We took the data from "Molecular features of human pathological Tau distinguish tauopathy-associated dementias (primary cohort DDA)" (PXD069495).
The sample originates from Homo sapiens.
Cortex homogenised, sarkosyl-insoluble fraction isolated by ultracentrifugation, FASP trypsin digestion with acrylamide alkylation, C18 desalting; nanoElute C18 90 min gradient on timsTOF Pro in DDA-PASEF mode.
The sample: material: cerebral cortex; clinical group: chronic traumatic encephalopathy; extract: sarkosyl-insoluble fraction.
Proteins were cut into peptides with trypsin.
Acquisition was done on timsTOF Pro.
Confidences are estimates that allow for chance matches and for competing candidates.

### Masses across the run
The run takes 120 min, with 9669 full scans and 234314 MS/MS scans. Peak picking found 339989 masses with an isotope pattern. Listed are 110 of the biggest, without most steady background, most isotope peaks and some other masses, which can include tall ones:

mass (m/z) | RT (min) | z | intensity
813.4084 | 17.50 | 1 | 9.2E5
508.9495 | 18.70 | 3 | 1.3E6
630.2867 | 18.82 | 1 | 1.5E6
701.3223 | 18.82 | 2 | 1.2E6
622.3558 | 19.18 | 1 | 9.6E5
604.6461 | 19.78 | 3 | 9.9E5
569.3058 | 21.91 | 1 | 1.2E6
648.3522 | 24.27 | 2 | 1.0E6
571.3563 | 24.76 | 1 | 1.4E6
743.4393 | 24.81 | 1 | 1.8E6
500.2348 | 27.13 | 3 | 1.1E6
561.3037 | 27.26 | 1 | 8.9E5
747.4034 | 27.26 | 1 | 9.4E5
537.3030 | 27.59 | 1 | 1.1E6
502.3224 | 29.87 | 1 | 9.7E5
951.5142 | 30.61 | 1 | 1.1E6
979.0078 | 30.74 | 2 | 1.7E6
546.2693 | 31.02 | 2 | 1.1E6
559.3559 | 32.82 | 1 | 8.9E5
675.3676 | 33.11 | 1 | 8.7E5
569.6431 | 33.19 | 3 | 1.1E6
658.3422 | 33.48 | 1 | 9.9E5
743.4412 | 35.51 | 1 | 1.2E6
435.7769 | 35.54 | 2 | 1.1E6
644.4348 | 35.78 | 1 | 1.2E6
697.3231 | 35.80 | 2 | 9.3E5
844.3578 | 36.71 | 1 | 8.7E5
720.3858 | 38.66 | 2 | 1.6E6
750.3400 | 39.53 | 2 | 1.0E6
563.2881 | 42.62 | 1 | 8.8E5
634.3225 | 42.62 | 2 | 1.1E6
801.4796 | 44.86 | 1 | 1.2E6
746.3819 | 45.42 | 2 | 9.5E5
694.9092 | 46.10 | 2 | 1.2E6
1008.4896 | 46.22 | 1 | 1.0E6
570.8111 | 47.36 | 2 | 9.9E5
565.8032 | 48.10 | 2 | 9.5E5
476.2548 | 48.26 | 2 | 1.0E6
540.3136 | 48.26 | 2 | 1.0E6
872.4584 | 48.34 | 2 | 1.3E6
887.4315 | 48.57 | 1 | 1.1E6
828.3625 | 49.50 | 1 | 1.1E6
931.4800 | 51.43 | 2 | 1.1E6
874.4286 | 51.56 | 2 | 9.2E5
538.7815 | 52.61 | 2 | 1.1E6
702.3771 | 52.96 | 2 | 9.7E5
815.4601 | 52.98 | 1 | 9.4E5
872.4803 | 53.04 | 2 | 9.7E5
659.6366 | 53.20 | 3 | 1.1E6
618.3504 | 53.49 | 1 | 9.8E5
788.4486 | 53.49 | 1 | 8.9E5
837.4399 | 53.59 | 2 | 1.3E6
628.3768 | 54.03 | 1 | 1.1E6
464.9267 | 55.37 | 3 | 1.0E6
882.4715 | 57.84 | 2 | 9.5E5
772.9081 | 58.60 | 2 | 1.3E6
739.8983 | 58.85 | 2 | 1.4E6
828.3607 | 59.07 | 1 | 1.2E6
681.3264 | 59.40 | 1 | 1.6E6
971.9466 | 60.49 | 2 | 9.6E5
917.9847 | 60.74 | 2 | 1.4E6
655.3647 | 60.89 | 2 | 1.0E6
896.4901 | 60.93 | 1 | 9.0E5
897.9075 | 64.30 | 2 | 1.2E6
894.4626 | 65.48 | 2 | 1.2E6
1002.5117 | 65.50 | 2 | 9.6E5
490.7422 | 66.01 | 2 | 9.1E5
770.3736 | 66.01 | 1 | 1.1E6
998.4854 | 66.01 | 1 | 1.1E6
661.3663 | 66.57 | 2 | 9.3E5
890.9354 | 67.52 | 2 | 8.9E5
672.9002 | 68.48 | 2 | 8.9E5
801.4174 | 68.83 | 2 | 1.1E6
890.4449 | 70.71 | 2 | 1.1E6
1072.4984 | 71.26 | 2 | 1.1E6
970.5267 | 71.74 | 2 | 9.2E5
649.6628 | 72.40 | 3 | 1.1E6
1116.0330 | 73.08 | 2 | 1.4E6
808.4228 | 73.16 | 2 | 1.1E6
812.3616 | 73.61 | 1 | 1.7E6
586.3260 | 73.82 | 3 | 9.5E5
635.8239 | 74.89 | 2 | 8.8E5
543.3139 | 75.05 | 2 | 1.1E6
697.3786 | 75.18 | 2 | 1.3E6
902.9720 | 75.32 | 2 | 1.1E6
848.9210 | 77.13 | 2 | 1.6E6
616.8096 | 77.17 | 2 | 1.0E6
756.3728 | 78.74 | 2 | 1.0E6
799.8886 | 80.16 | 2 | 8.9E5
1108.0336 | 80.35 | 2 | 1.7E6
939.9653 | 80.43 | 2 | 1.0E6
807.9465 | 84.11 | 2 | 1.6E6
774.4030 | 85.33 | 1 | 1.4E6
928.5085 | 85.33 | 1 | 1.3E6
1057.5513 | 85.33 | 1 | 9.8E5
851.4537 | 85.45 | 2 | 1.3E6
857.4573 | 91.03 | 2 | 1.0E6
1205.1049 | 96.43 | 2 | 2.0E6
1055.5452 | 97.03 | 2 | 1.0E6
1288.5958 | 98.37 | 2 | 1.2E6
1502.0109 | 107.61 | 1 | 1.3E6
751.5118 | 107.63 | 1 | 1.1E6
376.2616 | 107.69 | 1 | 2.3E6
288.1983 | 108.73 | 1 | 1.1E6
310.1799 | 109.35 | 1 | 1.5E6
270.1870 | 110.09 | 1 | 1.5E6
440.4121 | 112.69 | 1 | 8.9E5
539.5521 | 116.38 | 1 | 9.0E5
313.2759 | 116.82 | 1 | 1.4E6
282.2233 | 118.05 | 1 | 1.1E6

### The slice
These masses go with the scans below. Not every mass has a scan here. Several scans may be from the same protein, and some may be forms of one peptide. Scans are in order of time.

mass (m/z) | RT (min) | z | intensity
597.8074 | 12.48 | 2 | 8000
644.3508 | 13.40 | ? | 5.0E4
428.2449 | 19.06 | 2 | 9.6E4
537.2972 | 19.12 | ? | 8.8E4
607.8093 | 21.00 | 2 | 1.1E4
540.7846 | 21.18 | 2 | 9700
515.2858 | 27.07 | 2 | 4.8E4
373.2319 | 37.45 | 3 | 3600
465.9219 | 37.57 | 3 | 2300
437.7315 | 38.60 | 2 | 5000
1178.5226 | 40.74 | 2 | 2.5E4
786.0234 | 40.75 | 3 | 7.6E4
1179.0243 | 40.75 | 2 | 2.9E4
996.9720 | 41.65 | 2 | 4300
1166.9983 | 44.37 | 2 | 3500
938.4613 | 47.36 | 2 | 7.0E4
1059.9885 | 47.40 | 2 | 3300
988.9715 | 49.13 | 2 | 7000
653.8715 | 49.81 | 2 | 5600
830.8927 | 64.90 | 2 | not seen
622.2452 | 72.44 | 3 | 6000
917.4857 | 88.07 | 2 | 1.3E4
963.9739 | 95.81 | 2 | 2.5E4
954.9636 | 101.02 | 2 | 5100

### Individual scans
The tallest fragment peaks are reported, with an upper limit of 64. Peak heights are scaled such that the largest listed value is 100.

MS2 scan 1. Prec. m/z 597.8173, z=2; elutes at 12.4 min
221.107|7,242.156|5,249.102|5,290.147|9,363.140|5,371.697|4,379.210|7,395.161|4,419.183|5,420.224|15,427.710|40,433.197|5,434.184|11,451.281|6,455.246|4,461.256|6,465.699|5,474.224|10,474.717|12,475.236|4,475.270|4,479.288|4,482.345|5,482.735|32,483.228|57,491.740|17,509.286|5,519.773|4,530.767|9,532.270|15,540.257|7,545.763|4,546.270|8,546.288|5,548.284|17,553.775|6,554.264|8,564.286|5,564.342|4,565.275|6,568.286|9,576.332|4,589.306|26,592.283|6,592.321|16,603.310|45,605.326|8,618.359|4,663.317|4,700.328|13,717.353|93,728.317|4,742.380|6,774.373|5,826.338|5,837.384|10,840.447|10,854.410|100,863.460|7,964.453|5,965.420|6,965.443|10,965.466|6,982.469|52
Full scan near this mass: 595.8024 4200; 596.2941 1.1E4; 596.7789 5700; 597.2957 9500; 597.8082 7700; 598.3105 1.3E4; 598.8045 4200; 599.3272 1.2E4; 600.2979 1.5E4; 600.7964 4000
Candidates:
* VIQHNALEDR, 0.99
From: Dynamin-like GTPase OPA1, mitochondrial (OPA1, O60313)
Annotation: y2 at 290.147 | IQH internal at 379.210 | y3 at 419.183 | y7^2 at 427.710 | b4-NH3 at 461.256 | y8-H2O^2 at 482.735 | y8-NH3^2 at 483.228 | y8^2 at 491.740 | y4 at 532.270 | y9^2 at 548.284 | parent-NH3^2 at 589.306 | b5 at 592.321 | y5 at 603.310 | y6-NH3 at 700.328 | y6 at 717.353 | y7-NH3 at 837.384 | y7 at 854.410 | y8-H2O at 964.453 | y8-NH3 at 965.443 | y8 at 982.469

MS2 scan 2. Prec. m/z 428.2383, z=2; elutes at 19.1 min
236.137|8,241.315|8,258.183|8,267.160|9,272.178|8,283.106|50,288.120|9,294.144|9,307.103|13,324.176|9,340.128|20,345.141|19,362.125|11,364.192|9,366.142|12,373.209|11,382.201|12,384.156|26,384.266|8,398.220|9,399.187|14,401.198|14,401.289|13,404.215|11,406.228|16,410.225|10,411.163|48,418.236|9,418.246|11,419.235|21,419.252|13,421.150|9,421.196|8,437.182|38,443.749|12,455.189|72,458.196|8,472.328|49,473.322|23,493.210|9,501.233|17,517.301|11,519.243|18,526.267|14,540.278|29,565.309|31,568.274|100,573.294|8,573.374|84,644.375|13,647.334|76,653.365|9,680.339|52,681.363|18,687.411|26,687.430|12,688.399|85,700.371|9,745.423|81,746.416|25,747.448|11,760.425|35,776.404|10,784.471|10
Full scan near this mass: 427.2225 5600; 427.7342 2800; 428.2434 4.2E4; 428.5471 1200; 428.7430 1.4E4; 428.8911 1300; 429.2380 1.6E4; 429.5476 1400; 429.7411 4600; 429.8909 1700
Candidates: unidentified

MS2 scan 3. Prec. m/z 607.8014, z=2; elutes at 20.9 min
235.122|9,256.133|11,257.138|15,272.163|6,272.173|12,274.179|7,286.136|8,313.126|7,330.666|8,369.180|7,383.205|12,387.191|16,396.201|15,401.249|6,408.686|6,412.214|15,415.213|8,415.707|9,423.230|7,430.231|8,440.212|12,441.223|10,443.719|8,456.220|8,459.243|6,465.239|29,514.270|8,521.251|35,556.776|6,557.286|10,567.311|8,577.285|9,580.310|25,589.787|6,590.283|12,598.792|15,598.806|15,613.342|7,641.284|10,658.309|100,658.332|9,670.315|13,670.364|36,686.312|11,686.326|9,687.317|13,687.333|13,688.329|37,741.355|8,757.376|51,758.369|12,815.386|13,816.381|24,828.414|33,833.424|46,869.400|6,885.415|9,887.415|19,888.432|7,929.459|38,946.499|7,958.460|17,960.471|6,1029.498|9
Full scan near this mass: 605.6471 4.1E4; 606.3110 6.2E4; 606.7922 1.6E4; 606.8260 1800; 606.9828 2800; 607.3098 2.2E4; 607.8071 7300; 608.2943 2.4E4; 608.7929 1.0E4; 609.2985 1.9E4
Candidates:
* DGLTAVHC[Propionamide]ATR, 0.99
From: SH3 and multiple ankyrin repeat domains protein 3 (SHANK3, Q9BYB0)
Annotation: GLT internal at 272.163 | b3 at 286.136 | b4-H2O at 369.180 | b4 at 387.191 | b5-H2O at 440.212 | y8^2 at 465.239 | y4 at 521.251 | b6 at 557.286 | parent-H2O^2 at 598.792 | y5-NH3 at 641.284 | y5 at 658.309 | y6 at 757.376 | y7 at 828.414 | y8 at 929.459

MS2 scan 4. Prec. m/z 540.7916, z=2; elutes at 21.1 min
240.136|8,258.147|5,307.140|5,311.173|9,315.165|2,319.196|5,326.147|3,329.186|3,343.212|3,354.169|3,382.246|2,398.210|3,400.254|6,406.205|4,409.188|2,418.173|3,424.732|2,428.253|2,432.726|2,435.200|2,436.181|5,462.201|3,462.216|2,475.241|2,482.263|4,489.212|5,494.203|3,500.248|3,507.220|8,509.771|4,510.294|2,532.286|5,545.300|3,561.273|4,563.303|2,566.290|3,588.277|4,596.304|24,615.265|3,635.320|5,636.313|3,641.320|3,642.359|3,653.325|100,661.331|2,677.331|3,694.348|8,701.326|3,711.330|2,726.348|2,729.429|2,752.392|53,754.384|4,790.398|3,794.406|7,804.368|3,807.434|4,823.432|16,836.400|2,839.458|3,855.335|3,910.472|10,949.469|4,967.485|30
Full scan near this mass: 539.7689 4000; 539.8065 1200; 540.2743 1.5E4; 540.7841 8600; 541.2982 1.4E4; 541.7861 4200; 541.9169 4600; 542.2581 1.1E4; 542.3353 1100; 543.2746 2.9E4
Candidates:
* LGSAVGGGYTAK, 0.99
From: Dynamin-like GTPase OPA1, mitochondrial (OPA1, O60313)
Annotation: b3-H2O at 240.136 | b3 at 258.147 | b4-H2O at 311.173 | GSAV internal at 315.165 | y3 at 319.196 | b4 at 329.186 | a5 at 400.254 | b5 at 428.253 | y11-H2O^2 at 475.241 | y4 at 482.263 | y6 at 596.304 | y7-H2O at 635.320 | y7 at 653.325 | y8 at 752.392 | y9 at 823.432 | y10 at 910.472 | y11-H2O at 949.469 | y11 at 967.485

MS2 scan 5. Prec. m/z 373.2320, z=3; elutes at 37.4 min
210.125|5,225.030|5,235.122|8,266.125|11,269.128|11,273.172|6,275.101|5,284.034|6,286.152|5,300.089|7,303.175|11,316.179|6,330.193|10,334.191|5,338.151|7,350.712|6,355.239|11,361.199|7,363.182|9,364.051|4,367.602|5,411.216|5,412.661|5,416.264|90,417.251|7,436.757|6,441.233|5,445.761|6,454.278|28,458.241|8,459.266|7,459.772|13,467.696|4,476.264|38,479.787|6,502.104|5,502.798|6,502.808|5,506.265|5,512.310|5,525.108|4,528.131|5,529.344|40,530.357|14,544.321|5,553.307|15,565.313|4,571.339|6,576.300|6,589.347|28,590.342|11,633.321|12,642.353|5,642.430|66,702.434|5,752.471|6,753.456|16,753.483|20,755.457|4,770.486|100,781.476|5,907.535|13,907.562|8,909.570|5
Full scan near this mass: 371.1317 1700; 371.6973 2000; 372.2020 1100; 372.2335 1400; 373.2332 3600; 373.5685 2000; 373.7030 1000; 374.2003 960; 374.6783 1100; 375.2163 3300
Candidates:
* LPHQLLLQR, 0.99
From: SH3 and multiple ankyrin repeat domains protein 3 (SHANK3, Q9BYB0)
Annotation: HQ internal at 266.125 | y2-NH3 at 286.152 | y2 at 303.175 | b3-H2O at 330.193 | y3 at 416.264 | y7-NH3^2 at 445.761 | y7^2 at 454.278 | b4 at 476.264 | y8^2 at 502.808 | y4-NH3 at 512.310 | y4 at 529.344 | b5-H2O at 571.339 | b5 at 589.347 | y5 at 642.430 | b6 at 702.434 | y6-NH3 at 753.456 | y6 at 770.486 | y7 at 907.535

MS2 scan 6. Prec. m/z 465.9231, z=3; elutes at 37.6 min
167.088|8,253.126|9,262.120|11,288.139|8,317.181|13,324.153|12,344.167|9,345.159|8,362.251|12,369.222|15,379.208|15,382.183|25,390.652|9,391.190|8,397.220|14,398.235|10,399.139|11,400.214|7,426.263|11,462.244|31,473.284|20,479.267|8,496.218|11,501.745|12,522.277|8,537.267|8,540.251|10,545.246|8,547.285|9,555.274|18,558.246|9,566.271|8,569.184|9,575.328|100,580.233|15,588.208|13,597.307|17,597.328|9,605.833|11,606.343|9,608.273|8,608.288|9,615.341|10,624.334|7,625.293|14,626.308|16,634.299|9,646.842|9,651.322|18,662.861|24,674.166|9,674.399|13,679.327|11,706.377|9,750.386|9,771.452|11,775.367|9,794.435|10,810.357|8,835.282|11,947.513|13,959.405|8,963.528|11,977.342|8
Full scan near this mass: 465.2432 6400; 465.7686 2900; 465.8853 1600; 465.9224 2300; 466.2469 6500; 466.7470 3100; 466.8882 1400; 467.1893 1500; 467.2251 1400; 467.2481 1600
Candidates:
* ANGRPEPVITWR, 0.99
From: Limbic system-associated membrane protein (LSAMP, Q13449)
Annotation: PEP internal at 324.153 | y2-NH3 at 344.167 | b4-NH3 at 382.183 | y3 at 462.244 | y4 at 575.328 | a6 at 597.307 | y10-NH3^2 at 597.328 | y10^2 at 605.833 | b6-NH3 at 608.273 | b6 at 625.293 | y11^2 at 662.861 | y5 at 674.399 | y6 at 771.452

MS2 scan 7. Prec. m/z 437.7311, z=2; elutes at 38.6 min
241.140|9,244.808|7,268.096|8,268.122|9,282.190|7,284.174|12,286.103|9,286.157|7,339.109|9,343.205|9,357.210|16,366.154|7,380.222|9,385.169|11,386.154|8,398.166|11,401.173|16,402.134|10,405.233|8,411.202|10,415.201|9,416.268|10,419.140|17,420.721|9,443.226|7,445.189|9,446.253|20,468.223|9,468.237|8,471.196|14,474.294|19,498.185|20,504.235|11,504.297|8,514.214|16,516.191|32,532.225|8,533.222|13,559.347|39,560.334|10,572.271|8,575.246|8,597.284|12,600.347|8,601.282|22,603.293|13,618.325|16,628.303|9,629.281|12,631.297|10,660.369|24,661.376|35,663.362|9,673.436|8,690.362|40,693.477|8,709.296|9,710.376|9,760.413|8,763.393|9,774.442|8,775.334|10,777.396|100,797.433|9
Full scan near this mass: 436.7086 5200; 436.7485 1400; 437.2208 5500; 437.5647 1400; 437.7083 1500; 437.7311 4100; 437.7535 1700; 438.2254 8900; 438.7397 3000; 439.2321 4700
Candidates:
* PSSEDLVK, 0.95
From: Dynamin-like GTPase OPA1, mitochondrial (OPA1, O60313)
Annotation: b4 at 401.173 | SSED internal at 419.140 | y4 at 474.294 | b5-H2O at 498.185 | b5 at 516.191 | a6 at 601.282 | b6 at 629.281 | y6 at 690.362 | y7 at 777.396

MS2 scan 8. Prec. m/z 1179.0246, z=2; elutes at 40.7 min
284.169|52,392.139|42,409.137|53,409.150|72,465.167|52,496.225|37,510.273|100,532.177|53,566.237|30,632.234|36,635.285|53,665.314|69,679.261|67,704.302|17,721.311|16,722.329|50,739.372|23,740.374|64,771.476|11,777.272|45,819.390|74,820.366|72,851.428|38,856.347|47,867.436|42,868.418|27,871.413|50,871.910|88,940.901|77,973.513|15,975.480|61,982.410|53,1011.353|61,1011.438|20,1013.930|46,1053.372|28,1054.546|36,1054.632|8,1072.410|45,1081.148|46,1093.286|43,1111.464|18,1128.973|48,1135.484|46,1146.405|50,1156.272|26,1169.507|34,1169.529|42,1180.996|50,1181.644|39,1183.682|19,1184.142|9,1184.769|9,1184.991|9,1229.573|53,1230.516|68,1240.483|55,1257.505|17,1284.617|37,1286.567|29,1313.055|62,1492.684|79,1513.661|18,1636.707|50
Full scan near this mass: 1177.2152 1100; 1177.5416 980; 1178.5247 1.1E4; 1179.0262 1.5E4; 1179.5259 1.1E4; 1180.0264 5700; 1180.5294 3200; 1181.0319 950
Candidates:
* VDVYDEGSYTC[Propionamide]SVQ[Deamidated]TQHEPK, 0.30
* VDVYDEGSYTC[Propionamide]SVQTQHEPK as its M+1 isotope, 0.10
* VDVYDEGSYTC[Propionamide]SVQTQ[Deamidated]HEPK, 0.10
From: Limbic system-associated membrane protein (LSAMP, Q13449), if the peptide is right
Annotation for the first candidate: y4 at 510.273 | y11^2 at 665.314 | b6 at 721.311 | y6 at 739.372 | y7 at 868.418 | y16^2 at 940.901 | y17-NH3^2 at 1013.930 | b10-H2O at 1111.464 | y12 at 1492.684 | y14 at 1636.707

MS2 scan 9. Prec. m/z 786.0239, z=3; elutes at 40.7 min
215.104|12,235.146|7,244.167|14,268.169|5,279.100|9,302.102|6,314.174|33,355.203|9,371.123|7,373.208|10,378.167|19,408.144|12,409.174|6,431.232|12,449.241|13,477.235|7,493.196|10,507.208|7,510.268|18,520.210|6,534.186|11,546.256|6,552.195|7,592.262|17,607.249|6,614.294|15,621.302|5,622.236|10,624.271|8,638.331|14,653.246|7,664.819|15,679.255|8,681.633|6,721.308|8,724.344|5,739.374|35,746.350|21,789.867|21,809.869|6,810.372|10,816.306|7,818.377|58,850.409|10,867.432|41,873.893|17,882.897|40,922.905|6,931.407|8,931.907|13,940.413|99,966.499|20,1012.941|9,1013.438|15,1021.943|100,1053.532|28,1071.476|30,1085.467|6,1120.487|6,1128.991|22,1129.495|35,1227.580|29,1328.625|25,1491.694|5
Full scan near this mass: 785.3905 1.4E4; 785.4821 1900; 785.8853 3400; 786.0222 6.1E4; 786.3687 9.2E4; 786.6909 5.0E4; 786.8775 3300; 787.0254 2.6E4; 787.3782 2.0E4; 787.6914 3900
Candidates:
* VDVYDEGSYTC[Propionamide]SVQTQHEPK, 0.99
From: Limbic system-associated membrane protein (LSAMP, Q13449)
Annotation: b2 at 215.104 | y2 at 244.167 | YD internal at 279.100 | b3 at 314.174 | y3 at 373.208 | DVY internal at 378.167 | YDE internal at 408.144 | GSYT internal at 409.174 | a4 at 449.241 | b4 at 477.235 | DVYD internal at 493.196 | VYDE internal at 507.208 | y4 at 510.268 | b5 at 592.262 | y10^2 at 614.294 | y5-NH3 at 621.302 | y5 at 638.331 | y11^2 at 664.819 | y17^3 at 681.633 | b6 at 721.308 | y6 at 739.374 | y12^2 at 746.350 | y13^2 at 789.867 | y14-NH3^2 at 809.869 | y14-NH3^2 isotope at 810.372 | y14^2 at 818.377 | y7-NH3 at 850.409 | y7 at 867.432 | y15-H2O^2 at 873.893 | y15^2 at 882.897 | y16-H2O^2 at 931.407 | y16-NH3^2 at 931.907 | y16^2 at 940.413 | y8 at 966.499 | y17-H2O^2 at 1012.941 | y17-NH3^2 at 1013.438 | y17^2 at 1021.943 | y9 at 1053.532 | y18^2 at 1071.476 | y19-NH3^2 at 1120.487 | y19^2 at 1128.991 | y19^2 isotope at 1129.495 | y10 at 1227.580 | y11 at 1328.625 | y12 at 1491.694

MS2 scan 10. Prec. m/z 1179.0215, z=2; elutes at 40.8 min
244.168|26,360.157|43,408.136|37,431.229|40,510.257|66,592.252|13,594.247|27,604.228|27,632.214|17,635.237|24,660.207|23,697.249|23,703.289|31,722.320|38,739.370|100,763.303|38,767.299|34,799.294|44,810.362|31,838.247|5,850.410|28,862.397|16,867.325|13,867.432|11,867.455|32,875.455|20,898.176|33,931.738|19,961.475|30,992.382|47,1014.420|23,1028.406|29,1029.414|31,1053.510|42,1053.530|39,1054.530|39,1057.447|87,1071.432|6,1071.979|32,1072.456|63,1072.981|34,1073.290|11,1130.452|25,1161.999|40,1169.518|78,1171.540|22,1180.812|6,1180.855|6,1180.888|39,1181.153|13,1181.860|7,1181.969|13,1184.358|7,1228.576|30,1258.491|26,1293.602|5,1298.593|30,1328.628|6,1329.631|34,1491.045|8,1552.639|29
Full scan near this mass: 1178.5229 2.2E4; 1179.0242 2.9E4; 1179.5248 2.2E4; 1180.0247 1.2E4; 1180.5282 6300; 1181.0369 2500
Compared with scan 9, this peptide measures about 0.98 Da heavier. Shared peaks include that scan's b5, y2 and y6. Shifted by that mass, divided by the ion's charge: scan 9's y9 to 1054.530, y10 to 1228.576, y11 to 1329.631, y18^2 to 1071.979.
Candidates:
* VDVYDEGSYTC[Propionamide]SVQ[Deamidated]TQHEPK, 0.65
From: Limbic system-associated membrane protein (LSAMP, Q13449), if the peptide is right
Annotation: y2 at 244.168 | b5 at 592.252 | b6-H2O at 703.289 | y6 at 739.370 | y14-NH3^2 at 810.362 | y7-H2O at 850.410 | b9 at 1028.406 | b9 isotope at 1029.414 | y9 at 1054.530 | b18^2 at 1057.447 | y18^2 at 1071.979 | y10 at 1228.576 | y11 at 1329.631

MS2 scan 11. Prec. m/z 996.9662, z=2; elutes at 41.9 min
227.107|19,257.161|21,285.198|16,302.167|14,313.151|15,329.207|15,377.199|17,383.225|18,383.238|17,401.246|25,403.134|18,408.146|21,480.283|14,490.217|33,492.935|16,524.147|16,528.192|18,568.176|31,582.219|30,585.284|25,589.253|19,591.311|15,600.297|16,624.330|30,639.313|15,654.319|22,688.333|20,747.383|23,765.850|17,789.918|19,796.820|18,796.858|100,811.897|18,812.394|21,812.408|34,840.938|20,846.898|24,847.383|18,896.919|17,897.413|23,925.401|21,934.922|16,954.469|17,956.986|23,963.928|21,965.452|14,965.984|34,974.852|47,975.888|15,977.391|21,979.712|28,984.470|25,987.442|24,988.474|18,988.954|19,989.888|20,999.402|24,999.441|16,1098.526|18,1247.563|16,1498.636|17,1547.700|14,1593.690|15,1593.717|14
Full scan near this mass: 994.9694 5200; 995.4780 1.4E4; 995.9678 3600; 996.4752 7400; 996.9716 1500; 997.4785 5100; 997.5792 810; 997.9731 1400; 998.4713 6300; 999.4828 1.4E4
Candidates:
* TVTVPM[Oxidation]YSSQTQTYGASR, 0.90
From: Potassium voltage-gated channel subfamily KQT member 2 (KCNQ2, O43526)
Annotation: b3 at 302.167 | b4-H2O at 383.225 | b4 at 401.246 | b5-H2O at 480.283 | y6 at 654.319 | y14^2 at 796.858 | y16^2 at 896.919 | y16^2 isotope at 897.413 | parent-NH3^2 at 988.474 | y10 at 1098.526

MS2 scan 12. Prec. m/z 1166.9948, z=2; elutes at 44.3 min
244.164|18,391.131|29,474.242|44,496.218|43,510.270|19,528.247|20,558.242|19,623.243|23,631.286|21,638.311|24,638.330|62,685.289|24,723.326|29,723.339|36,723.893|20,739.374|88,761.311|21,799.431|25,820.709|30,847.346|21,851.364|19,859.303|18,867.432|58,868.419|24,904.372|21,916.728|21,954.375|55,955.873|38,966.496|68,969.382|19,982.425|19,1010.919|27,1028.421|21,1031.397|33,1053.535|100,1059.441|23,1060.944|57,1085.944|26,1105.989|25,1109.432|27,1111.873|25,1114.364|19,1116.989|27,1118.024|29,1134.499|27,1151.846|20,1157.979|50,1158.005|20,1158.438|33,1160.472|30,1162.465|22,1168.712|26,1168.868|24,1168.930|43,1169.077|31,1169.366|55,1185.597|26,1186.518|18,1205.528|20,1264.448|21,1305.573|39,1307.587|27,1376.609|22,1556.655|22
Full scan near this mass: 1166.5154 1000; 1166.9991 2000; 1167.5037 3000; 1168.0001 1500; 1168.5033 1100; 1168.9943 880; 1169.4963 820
Candidates:
* VDVYDEGSYTC[Trioxidation]SVQTQHEPK, 0.40
From: Limbic system-associated membrane protein (LSAMP, Q13449), if the peptide is right
Annotation: y2 at 244.164 | TQHE internal at 496.218 | y4 at 510.270 | y5 at 638.330 | y6 at 739.374 | b8-H2O at 847.346 | y7 at 867.432 | y8 at 966.496 | b9 at 1028.421 | y9 at 1053.535 | parent-H2O^2 at 1157.979 | y10-H2O at 1186.518 | y11 at 1305.573

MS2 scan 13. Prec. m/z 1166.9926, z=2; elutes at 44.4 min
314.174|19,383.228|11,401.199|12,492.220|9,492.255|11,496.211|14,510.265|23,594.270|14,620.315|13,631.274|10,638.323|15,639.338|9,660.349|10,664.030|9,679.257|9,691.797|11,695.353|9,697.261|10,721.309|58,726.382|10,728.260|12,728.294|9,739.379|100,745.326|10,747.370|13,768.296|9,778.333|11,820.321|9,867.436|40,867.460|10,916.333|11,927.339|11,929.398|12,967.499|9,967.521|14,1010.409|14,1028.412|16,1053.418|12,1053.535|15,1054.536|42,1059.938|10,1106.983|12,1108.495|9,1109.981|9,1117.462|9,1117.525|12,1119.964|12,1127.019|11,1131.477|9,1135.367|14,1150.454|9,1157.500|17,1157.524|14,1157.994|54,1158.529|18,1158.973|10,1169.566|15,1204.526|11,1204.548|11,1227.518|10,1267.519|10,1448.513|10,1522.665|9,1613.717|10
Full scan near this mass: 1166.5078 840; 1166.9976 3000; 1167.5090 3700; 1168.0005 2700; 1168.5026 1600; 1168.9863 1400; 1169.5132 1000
Compared with scan 9, the neutral mass is about 23.08 Da lighter. The peaks in common include scan 9's b3, b6, y4, y5, y6, y7 and y9. Shifted by that mass, divided by the ion's charge: that scan's y10 to 1204.526, y17^2 to 1010.409, y18^2 to 1059.938, y19^2 to 1117.462.
Candidates:
* VDVYDEGSYTC[Trioxidation]SVQTQHEPK, 0.90
From: Limbic system-associated membrane protein (LSAMP, Q13449)
Annotation: b3 at 314.174 | QHEP internal at 492.220 | y4-H2O at 492.255 | y4 at 510.265 | y5-H2O at 620.315 | y5 at 638.323 | b6 at 721.309 | y6 at 739.379 | b7 at 778.333 | y7 at 867.436 | y17^2 at 1010.409 | b9 at 1028.412 | y9 at 1053.535 | y18^2 at 1059.938 | y19^2 at 1117.462 | parent-H2O^2 at 1157.994 | y10 at 1204.526

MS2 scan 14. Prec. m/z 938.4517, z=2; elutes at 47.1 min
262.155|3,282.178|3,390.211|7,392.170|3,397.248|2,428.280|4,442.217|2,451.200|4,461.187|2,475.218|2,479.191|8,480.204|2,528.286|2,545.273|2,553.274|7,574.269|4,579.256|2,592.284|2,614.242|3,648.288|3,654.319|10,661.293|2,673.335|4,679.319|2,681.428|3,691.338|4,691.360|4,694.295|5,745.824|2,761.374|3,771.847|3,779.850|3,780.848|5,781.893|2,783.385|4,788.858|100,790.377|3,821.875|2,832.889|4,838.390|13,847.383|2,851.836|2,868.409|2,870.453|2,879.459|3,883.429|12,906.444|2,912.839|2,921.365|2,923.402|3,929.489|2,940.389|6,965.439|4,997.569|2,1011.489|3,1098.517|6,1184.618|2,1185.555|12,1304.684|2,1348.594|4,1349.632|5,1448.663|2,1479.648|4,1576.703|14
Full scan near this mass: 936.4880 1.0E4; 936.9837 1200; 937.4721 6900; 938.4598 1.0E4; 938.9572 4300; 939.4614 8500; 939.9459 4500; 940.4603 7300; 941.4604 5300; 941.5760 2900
Relative to scan 11, this peptide measures about 117.03 Da lighter. Shared peaks include scan 11's y6 and y10. Moved by the same mass, divided by the ion's charge: scan 11's y16^2 to 838.390 (y15^2 here).
Candidates:
* VTVPMYSSQTQTYGASR, 0.99
From: Potassium voltage-gated channel subfamily KQT member 2 (KCNQ2, O43526)
Annotation: y2 at 262.155 | b3-H2O at 282.178 | y4 at 390.211 | b4 at 397.248 | y8^2 at 442.217 | b5 at 528.286 | y5 at 553.274 | y6 at 654.319 | b6-H2O at 673.335 | b6 at 691.338 | y14-H2O^2 at 779.850 | y14^2 at 788.858 | y15^2 at 838.390 | y8 at 883.429 | y9 at 1011.489 | y10 at 1098.517 | y11 at 1185.555 | y12 at 1348.594 | y13 at 1479.648 | y14 at 1576.703

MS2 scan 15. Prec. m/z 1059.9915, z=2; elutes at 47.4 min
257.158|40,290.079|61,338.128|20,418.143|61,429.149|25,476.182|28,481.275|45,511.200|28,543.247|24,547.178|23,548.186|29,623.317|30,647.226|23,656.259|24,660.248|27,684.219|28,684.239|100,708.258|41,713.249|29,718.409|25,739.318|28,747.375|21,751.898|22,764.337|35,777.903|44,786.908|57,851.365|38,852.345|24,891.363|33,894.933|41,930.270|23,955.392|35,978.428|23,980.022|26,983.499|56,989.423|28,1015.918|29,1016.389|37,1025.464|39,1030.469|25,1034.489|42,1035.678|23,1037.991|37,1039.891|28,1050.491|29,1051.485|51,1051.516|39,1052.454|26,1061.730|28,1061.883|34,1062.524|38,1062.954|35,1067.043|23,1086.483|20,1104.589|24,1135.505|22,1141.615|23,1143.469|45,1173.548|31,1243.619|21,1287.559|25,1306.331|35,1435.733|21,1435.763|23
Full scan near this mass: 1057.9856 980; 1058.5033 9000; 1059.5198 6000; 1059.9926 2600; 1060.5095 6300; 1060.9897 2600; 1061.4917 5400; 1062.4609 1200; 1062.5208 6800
Candidates:
* C[Propionamide]NEEHPAYLASDEITTVR, 0.90
From: Dynamin-like GTPase OPA1, mitochondrial (OPA1, O60313)
Annotation: y2-NH3 at 257.158 | b3 at 418.143 | b4 at 547.178 | b5 at 684.239 | y6 at 718.409 | y14-H2O^2 at 777.903 | y14^2 at 786.908 | b7 at 852.345 | parent-NH3^2 at 1051.485 | y10 at 1104.589 | y13 at 1435.733

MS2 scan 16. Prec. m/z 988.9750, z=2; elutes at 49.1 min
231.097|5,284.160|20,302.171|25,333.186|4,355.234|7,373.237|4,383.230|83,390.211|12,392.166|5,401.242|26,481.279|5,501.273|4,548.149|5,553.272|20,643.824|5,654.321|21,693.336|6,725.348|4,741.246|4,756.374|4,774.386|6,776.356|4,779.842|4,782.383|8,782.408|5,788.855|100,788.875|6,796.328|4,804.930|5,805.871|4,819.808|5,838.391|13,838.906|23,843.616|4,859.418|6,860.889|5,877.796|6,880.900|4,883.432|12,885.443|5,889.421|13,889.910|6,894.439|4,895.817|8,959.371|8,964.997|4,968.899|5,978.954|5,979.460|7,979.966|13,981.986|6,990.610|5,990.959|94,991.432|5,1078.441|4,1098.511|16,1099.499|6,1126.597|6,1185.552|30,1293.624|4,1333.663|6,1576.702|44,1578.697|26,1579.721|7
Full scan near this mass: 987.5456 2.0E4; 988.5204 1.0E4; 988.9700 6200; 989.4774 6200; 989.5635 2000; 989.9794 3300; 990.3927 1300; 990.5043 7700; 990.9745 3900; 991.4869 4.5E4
Compared with scan 11, this peptide measures about 15.98 Da lighter. The peaks in common include that scan's b3, b4, y6 and y10. Shifted by that mass, divided by the ion's charge: that scan's y14^2 to 788.855.
Candidates:
* TVTVPMYSSQTQTYGASR, 0.99
From: Potassium voltage-gated channel subfamily KQT member 2 (KCNQ2, O43526)
Annotation: b3-H2O at 284.160 | b3 at 302.171 | y3 at 333.186 | b4-H2O at 383.230 | y4 at 390.211 | PMY internal at 392.166 | b4 at 401.242 | y5 at 553.272 | y6 at 654.321 | b7-H2O at 774.386 | y14-H2O^2 at 779.842 | y7 at 782.383 | y14^2 at 788.855 | y15^2 at 838.391 | y8 at 883.432 | parent-H2O^2 at 979.966 | y10 at 1098.511 | y11 at 1185.552 | y14 at 1576.702

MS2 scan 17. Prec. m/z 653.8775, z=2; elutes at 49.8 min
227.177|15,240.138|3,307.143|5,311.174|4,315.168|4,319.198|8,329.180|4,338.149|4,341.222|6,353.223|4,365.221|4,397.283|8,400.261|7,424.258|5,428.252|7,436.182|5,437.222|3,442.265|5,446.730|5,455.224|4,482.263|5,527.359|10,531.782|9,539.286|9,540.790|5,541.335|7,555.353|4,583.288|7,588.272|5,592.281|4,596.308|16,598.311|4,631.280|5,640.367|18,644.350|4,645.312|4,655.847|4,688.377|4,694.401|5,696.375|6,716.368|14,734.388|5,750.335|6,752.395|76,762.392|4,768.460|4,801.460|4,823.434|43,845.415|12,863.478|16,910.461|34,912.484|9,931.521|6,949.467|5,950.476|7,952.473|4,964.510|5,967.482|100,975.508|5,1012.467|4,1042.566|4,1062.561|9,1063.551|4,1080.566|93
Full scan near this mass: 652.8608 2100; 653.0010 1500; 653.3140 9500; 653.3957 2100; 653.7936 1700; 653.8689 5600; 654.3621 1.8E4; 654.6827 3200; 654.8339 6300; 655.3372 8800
Against scan 4, the neutral mass is about 226.17 Da heavier. Recurring here: scan 4's y3, y4, y6, y8, y9, y10 and y11. Moved by the same mass: scan 4's b4 to 555.353 (b6 here).
Candidates:
* LILGSAVGGGYTAK, 0.99
From: Dynamin-like GTPase OPA1, mitochondrial (OPA1, O60313)
Annotation: b2 at 227.177 | GSAV internal at 315.168 | y3 at 319.198 | b4 at 397.283 | y10-H2O^2 at 446.730 | y4 at 482.263 | a6 at 527.359 | y12-H2O^2 at 531.782 | y5 at 539.286 | y12^2 at 540.790 | b6 at 555.353 | y6 at 596.308 | y8-H2O at 734.388 | y8 at 752.395 | b9 at 768.460 | y9 at 823.434 | y10 at 910.461 | y11-H2O at 949.467 | y11-NH3 at 950.476 | y11 at 967.482 | y12-H2O at 1062.561 | y12-NH3 at 1063.551 | y12 at 1080.566

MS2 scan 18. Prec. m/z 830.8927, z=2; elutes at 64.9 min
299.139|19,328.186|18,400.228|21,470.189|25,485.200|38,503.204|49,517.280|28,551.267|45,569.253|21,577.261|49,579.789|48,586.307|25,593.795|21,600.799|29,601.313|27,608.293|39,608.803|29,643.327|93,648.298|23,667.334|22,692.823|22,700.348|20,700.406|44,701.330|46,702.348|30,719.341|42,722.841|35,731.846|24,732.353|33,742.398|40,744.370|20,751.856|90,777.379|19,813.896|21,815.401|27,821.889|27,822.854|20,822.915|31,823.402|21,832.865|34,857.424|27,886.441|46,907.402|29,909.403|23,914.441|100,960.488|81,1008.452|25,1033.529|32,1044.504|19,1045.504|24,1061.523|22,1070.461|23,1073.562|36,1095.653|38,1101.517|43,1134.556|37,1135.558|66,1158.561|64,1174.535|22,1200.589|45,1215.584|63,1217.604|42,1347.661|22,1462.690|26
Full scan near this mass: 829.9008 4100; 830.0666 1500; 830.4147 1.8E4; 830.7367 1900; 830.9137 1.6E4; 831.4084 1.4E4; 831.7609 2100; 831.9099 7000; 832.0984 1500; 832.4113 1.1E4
Candidates:
* SATGEGPFGDVGWAGPR, 0.99
From: Potassium voltage-gated channel subfamily KQT member 2 (KCNQ2, O43526)
Annotation: b4-H2O at 299.139 | y4 at 400.228 | b6-H2O at 485.200 | b6 at 503.204 | y11^2 at 579.789 | y5 at 586.307 | y12^2 at 608.293 | y6 at 643.327 | y14-NH3^2 at 692.823 | y14^2 at 701.330 | y7 at 742.398 | y15^2 at 751.856 | parent-H2O^2 at 821.889 | y8 at 857.424 | y9 at 914.441 | y10-NH3 at 1044.504 | y10-NH3 isotope at 1045.504 | y10 at 1061.523 | y11 at 1158.561 | y12 at 1215.584
Probable co-eluting peptide: VEVDGSIMEGGGQILR/2 at m/z 830.43, with b3 at 328.186 | b7 at 700.348 | y7 at 700.406 | y9 at 960.488

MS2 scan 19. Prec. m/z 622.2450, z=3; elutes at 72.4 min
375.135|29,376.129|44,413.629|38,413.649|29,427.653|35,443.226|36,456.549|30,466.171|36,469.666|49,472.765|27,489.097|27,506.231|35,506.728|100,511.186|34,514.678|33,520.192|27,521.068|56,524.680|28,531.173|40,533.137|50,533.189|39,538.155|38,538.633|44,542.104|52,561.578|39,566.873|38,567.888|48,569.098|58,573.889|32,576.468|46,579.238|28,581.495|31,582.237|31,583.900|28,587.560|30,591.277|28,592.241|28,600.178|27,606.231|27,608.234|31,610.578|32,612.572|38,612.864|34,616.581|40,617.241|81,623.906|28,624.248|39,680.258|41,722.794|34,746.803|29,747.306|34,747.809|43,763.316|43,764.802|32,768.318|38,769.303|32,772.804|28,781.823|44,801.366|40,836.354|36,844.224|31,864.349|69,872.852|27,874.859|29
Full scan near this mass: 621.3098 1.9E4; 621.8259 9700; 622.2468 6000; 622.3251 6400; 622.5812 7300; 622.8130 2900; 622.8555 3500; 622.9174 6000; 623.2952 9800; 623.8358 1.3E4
Candidates: no confident match

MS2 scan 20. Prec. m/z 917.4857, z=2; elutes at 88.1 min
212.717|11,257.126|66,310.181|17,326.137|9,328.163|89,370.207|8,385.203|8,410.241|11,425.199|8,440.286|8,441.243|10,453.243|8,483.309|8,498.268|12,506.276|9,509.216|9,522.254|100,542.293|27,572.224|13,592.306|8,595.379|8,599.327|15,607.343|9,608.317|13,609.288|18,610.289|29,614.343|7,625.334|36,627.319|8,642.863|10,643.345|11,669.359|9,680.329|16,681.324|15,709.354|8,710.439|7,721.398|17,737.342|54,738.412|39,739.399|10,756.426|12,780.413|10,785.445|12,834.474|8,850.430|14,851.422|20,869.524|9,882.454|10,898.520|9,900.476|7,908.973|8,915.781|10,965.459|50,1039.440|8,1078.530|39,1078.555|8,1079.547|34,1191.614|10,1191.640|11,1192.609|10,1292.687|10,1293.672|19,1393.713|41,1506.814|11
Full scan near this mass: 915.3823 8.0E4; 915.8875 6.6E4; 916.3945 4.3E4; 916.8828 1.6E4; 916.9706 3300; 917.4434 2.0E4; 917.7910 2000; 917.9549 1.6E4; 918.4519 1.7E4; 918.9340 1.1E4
Candidates:
* NAAALTTLLDLGASPDYK, 0.99
From: SH3 and multiple ankyrin repeat domains protein 3 (SHANK3, Q9BYB0)
Annotation: b3 at 257.126 | y2 at 310.181 | b4 at 328.163 | y3 at 425.199 | b5 at 441.243 | y4 at 522.254 | b6 at 542.293 | y5 at 609.288 | b7-H2O at 625.334 | b7 at 643.345 | y6 at 680.329 | y7 at 737.342 | b8-H2O at 738.412 | b8-NH3 at 739.399 | b8 at 756.426 | y15-H2O^2 at 780.413 | y8 at 850.430 | b9 at 869.524 | parent-NH3^2 at 908.973 | y9 at 965.459 | y10 at 1078.530 | y11 at 1191.614 | y11 isotope at 1192.609 | y12 at 1292.687 | y13 at 1393.713 | y14 at 1506.814

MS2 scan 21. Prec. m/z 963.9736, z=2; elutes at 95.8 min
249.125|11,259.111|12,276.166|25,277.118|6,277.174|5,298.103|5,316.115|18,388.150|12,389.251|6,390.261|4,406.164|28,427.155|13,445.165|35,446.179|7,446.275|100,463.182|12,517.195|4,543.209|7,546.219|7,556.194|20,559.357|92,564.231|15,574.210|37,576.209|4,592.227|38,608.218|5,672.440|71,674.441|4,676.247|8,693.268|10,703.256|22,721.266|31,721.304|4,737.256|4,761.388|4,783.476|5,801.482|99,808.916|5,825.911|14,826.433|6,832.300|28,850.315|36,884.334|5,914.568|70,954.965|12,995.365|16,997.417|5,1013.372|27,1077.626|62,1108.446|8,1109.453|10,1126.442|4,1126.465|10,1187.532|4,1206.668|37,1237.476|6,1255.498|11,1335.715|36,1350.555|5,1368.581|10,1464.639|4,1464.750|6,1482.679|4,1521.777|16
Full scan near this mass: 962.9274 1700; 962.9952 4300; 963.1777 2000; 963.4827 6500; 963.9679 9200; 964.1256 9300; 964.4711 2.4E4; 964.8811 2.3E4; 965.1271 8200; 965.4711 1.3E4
Candidates:
* EFEGEEEYLEILGITR, 0.99
From: Limbic system-associated membrane protein (LSAMP, Q13449)
Annotation: a2 at 249.125 | b2-H2O at 259.111 | y2 at 276.166 | b2 at 277.118 | EGE-H2O internal at 298.103 | EGE internal at 316.115 | b3-H2O at 388.150 | y3 at 389.251 | b3 at 406.164 | b4-H2O at 445.165 | y4 at 446.275 | b4 at 463.182 | y5 at 559.357 | a5 at 564.231 | b5-H2O at 574.210 | b5 at 592.227 | y6 at 672.440 | a6 at 693.268 | b6-H2O at 703.256 | b6 at 721.266 | y13^2 at 761.388 | y7-H2O at 783.476 | y7 at 801.482 | y14^2 at 825.911 | b7-H2O at 832.300 | b7 at 850.315 | y8 at 914.568 | parent-H2O^2 at 954.965 | b8-H2O at 995.365 | b8 at 1013.372 | y9 at 1077.626 | b9-H2O at 1108.446 | b9-H2O isotope at 1109.453 | b9 at 1126.465 | y10 at 1206.668 | b10-H2O at 1237.476 | b10 at 1255.498 | y11 at 1335.715 | b11-H2O at 1350.555 | b11 at 1368.581 | y12 at 1464.750 | y13 at 1521.777

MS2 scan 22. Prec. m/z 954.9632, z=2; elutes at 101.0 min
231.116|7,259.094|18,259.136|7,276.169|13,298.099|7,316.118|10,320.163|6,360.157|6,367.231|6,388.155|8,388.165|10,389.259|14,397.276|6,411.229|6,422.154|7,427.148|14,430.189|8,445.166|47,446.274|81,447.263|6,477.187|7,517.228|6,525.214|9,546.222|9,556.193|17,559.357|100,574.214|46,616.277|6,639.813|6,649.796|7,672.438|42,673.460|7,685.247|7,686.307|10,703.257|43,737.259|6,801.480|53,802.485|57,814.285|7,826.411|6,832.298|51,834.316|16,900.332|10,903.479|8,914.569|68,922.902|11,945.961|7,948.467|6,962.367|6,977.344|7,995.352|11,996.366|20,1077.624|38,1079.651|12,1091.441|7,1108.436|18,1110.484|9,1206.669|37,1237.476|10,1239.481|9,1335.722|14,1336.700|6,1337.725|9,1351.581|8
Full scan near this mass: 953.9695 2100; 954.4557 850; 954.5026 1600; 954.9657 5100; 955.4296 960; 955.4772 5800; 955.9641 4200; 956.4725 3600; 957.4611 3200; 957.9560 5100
Against scan 21, the neutral mass is about 18.02 Da lighter. Shared peaks include scan 21's y4, y5, y6, y7, y8, y9, y10 and y11. Moved by the same mass: scan 21's b4 to 445.166, b5 to 574.214, b6 to 703.257, b7 to 832.298, b8 to 995.352.
Candidates:
* [Glu->pyro-Glu]-EFEGEEEYLEILGITR, 0.75
From: Limbic system-associated membrane protein (LSAMP, Q13449), if the peptide is right
Annotation: a2 at 231.116 | EE internal at 259.094 | y2-NH3 at 259.136 | y2 at 276.169 | a3 at 360.157 | b3 at 388.155 | EEY internal at 422.154 | b4 at 445.166 | y4 at 446.274 | a5 at 546.222 | b5-H2O at 556.193 | y5 at 559.357 | b5 at 574.214 | y6 at 672.438 | b6-H2O at 685.247 | b6 at 703.257 | y7 at 801.480 | b7-H2O at 814.285 | b7 at 832.298 | y8 at 914.569 | parent-H2O^2 at 945.961 | b8-H2O at 977.344 | b8 at 995.352 | y9 at 1077.624 | b9 at 1108.436 | y10 at 1206.669 | b10 at 1237.476 | y11 at 1335.722

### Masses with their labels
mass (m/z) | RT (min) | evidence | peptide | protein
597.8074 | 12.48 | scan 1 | VIQHNALEDR | OPA1
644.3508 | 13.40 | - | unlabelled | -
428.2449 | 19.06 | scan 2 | unlabelled | -
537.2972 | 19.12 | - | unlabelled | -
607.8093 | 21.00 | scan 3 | DGLTAVHC[Propionamide]ATR | SHANK3
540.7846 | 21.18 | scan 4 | LGSAVGGGYTAK | OPA1
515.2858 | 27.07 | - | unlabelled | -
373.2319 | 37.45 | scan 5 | LPHQLLLQR | SHANK3
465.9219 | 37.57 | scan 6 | ANGRPEPVITWR | LSAMP
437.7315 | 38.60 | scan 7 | PSSEDLVK | OPA1
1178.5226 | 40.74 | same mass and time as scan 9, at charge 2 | VDVYDEGSYTC[Propionamide]SVQTQHEPK | LSAMP
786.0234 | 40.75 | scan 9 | VDVYDEGSYTC[Propionamide]SVQTQHEPK | LSAMP
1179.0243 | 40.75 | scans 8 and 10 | VDVYDEGSYTC[Propionamide]SVQ[Deamidated]TQHEPK (uncertain) | LSAMP, if the peptide is right
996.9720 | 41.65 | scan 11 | TVTVPM[Oxidation]YSSQTQTYGASR | KCNQ2
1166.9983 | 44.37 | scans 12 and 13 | VDVYDEGSYTC[Trioxidation]SVQTQHEPK | LSAMP
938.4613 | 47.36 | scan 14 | VTVPMYSSQTQTYGASR | KCNQ2
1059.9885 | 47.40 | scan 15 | C[Propionamide]NEEHPAYLASDEITTVR | OPA1
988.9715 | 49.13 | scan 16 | TVTVPMYSSQTQTYGASR | KCNQ2
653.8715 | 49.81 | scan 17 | LILGSAVGGGYTAK | OPA1
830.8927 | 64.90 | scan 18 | SATGEGPFGDVGWAGPR | KCNQ2
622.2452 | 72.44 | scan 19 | unlabelled | -
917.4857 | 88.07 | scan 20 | NAAALTTLLDLGASPDYK | SHANK3
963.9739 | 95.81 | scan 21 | EFEGEEEYLEILGITR | LSAMP
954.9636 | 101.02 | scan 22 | [Glu->pyro-Glu]-EFEGEEEYLEILGITR (uncertain) | LSAMP, if the peptide is right

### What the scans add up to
- Scans 1, 4, 7, 15 and 17: 5 peptides of Dynamin-like GTPase OPA1, mitochondrial (OPA1, O60313). These scans cover residues 103-116, 157-164, 724-733 and 801-818 of its 960 residues.
- Scans 3, 5 and 20: 3 peptides of SH3 and multiple ankyrin repeat domains protein 3 (SHANK3, Q9BYB0). These scans cover residues 257-267, 270-287 and 471-479 of its 1806 residues.
- Scans 6, 9, 13 and 21: 3 peptides of Limbic system-associated membrane protein (LSAMP, Q13449). These scans cover residues 101-120, 155-166 and 174-189 of its 338 residues. Scans 8, 10, 12 and 22 may belong here too.
- Scans 11, 14, 16 and 18: 3 peptides of Potassium voltage-gated channel subfamily KQT member 2 (KCNQ2, O43526). These scans cover residues 366-383 and 855-871 of its 872 residues.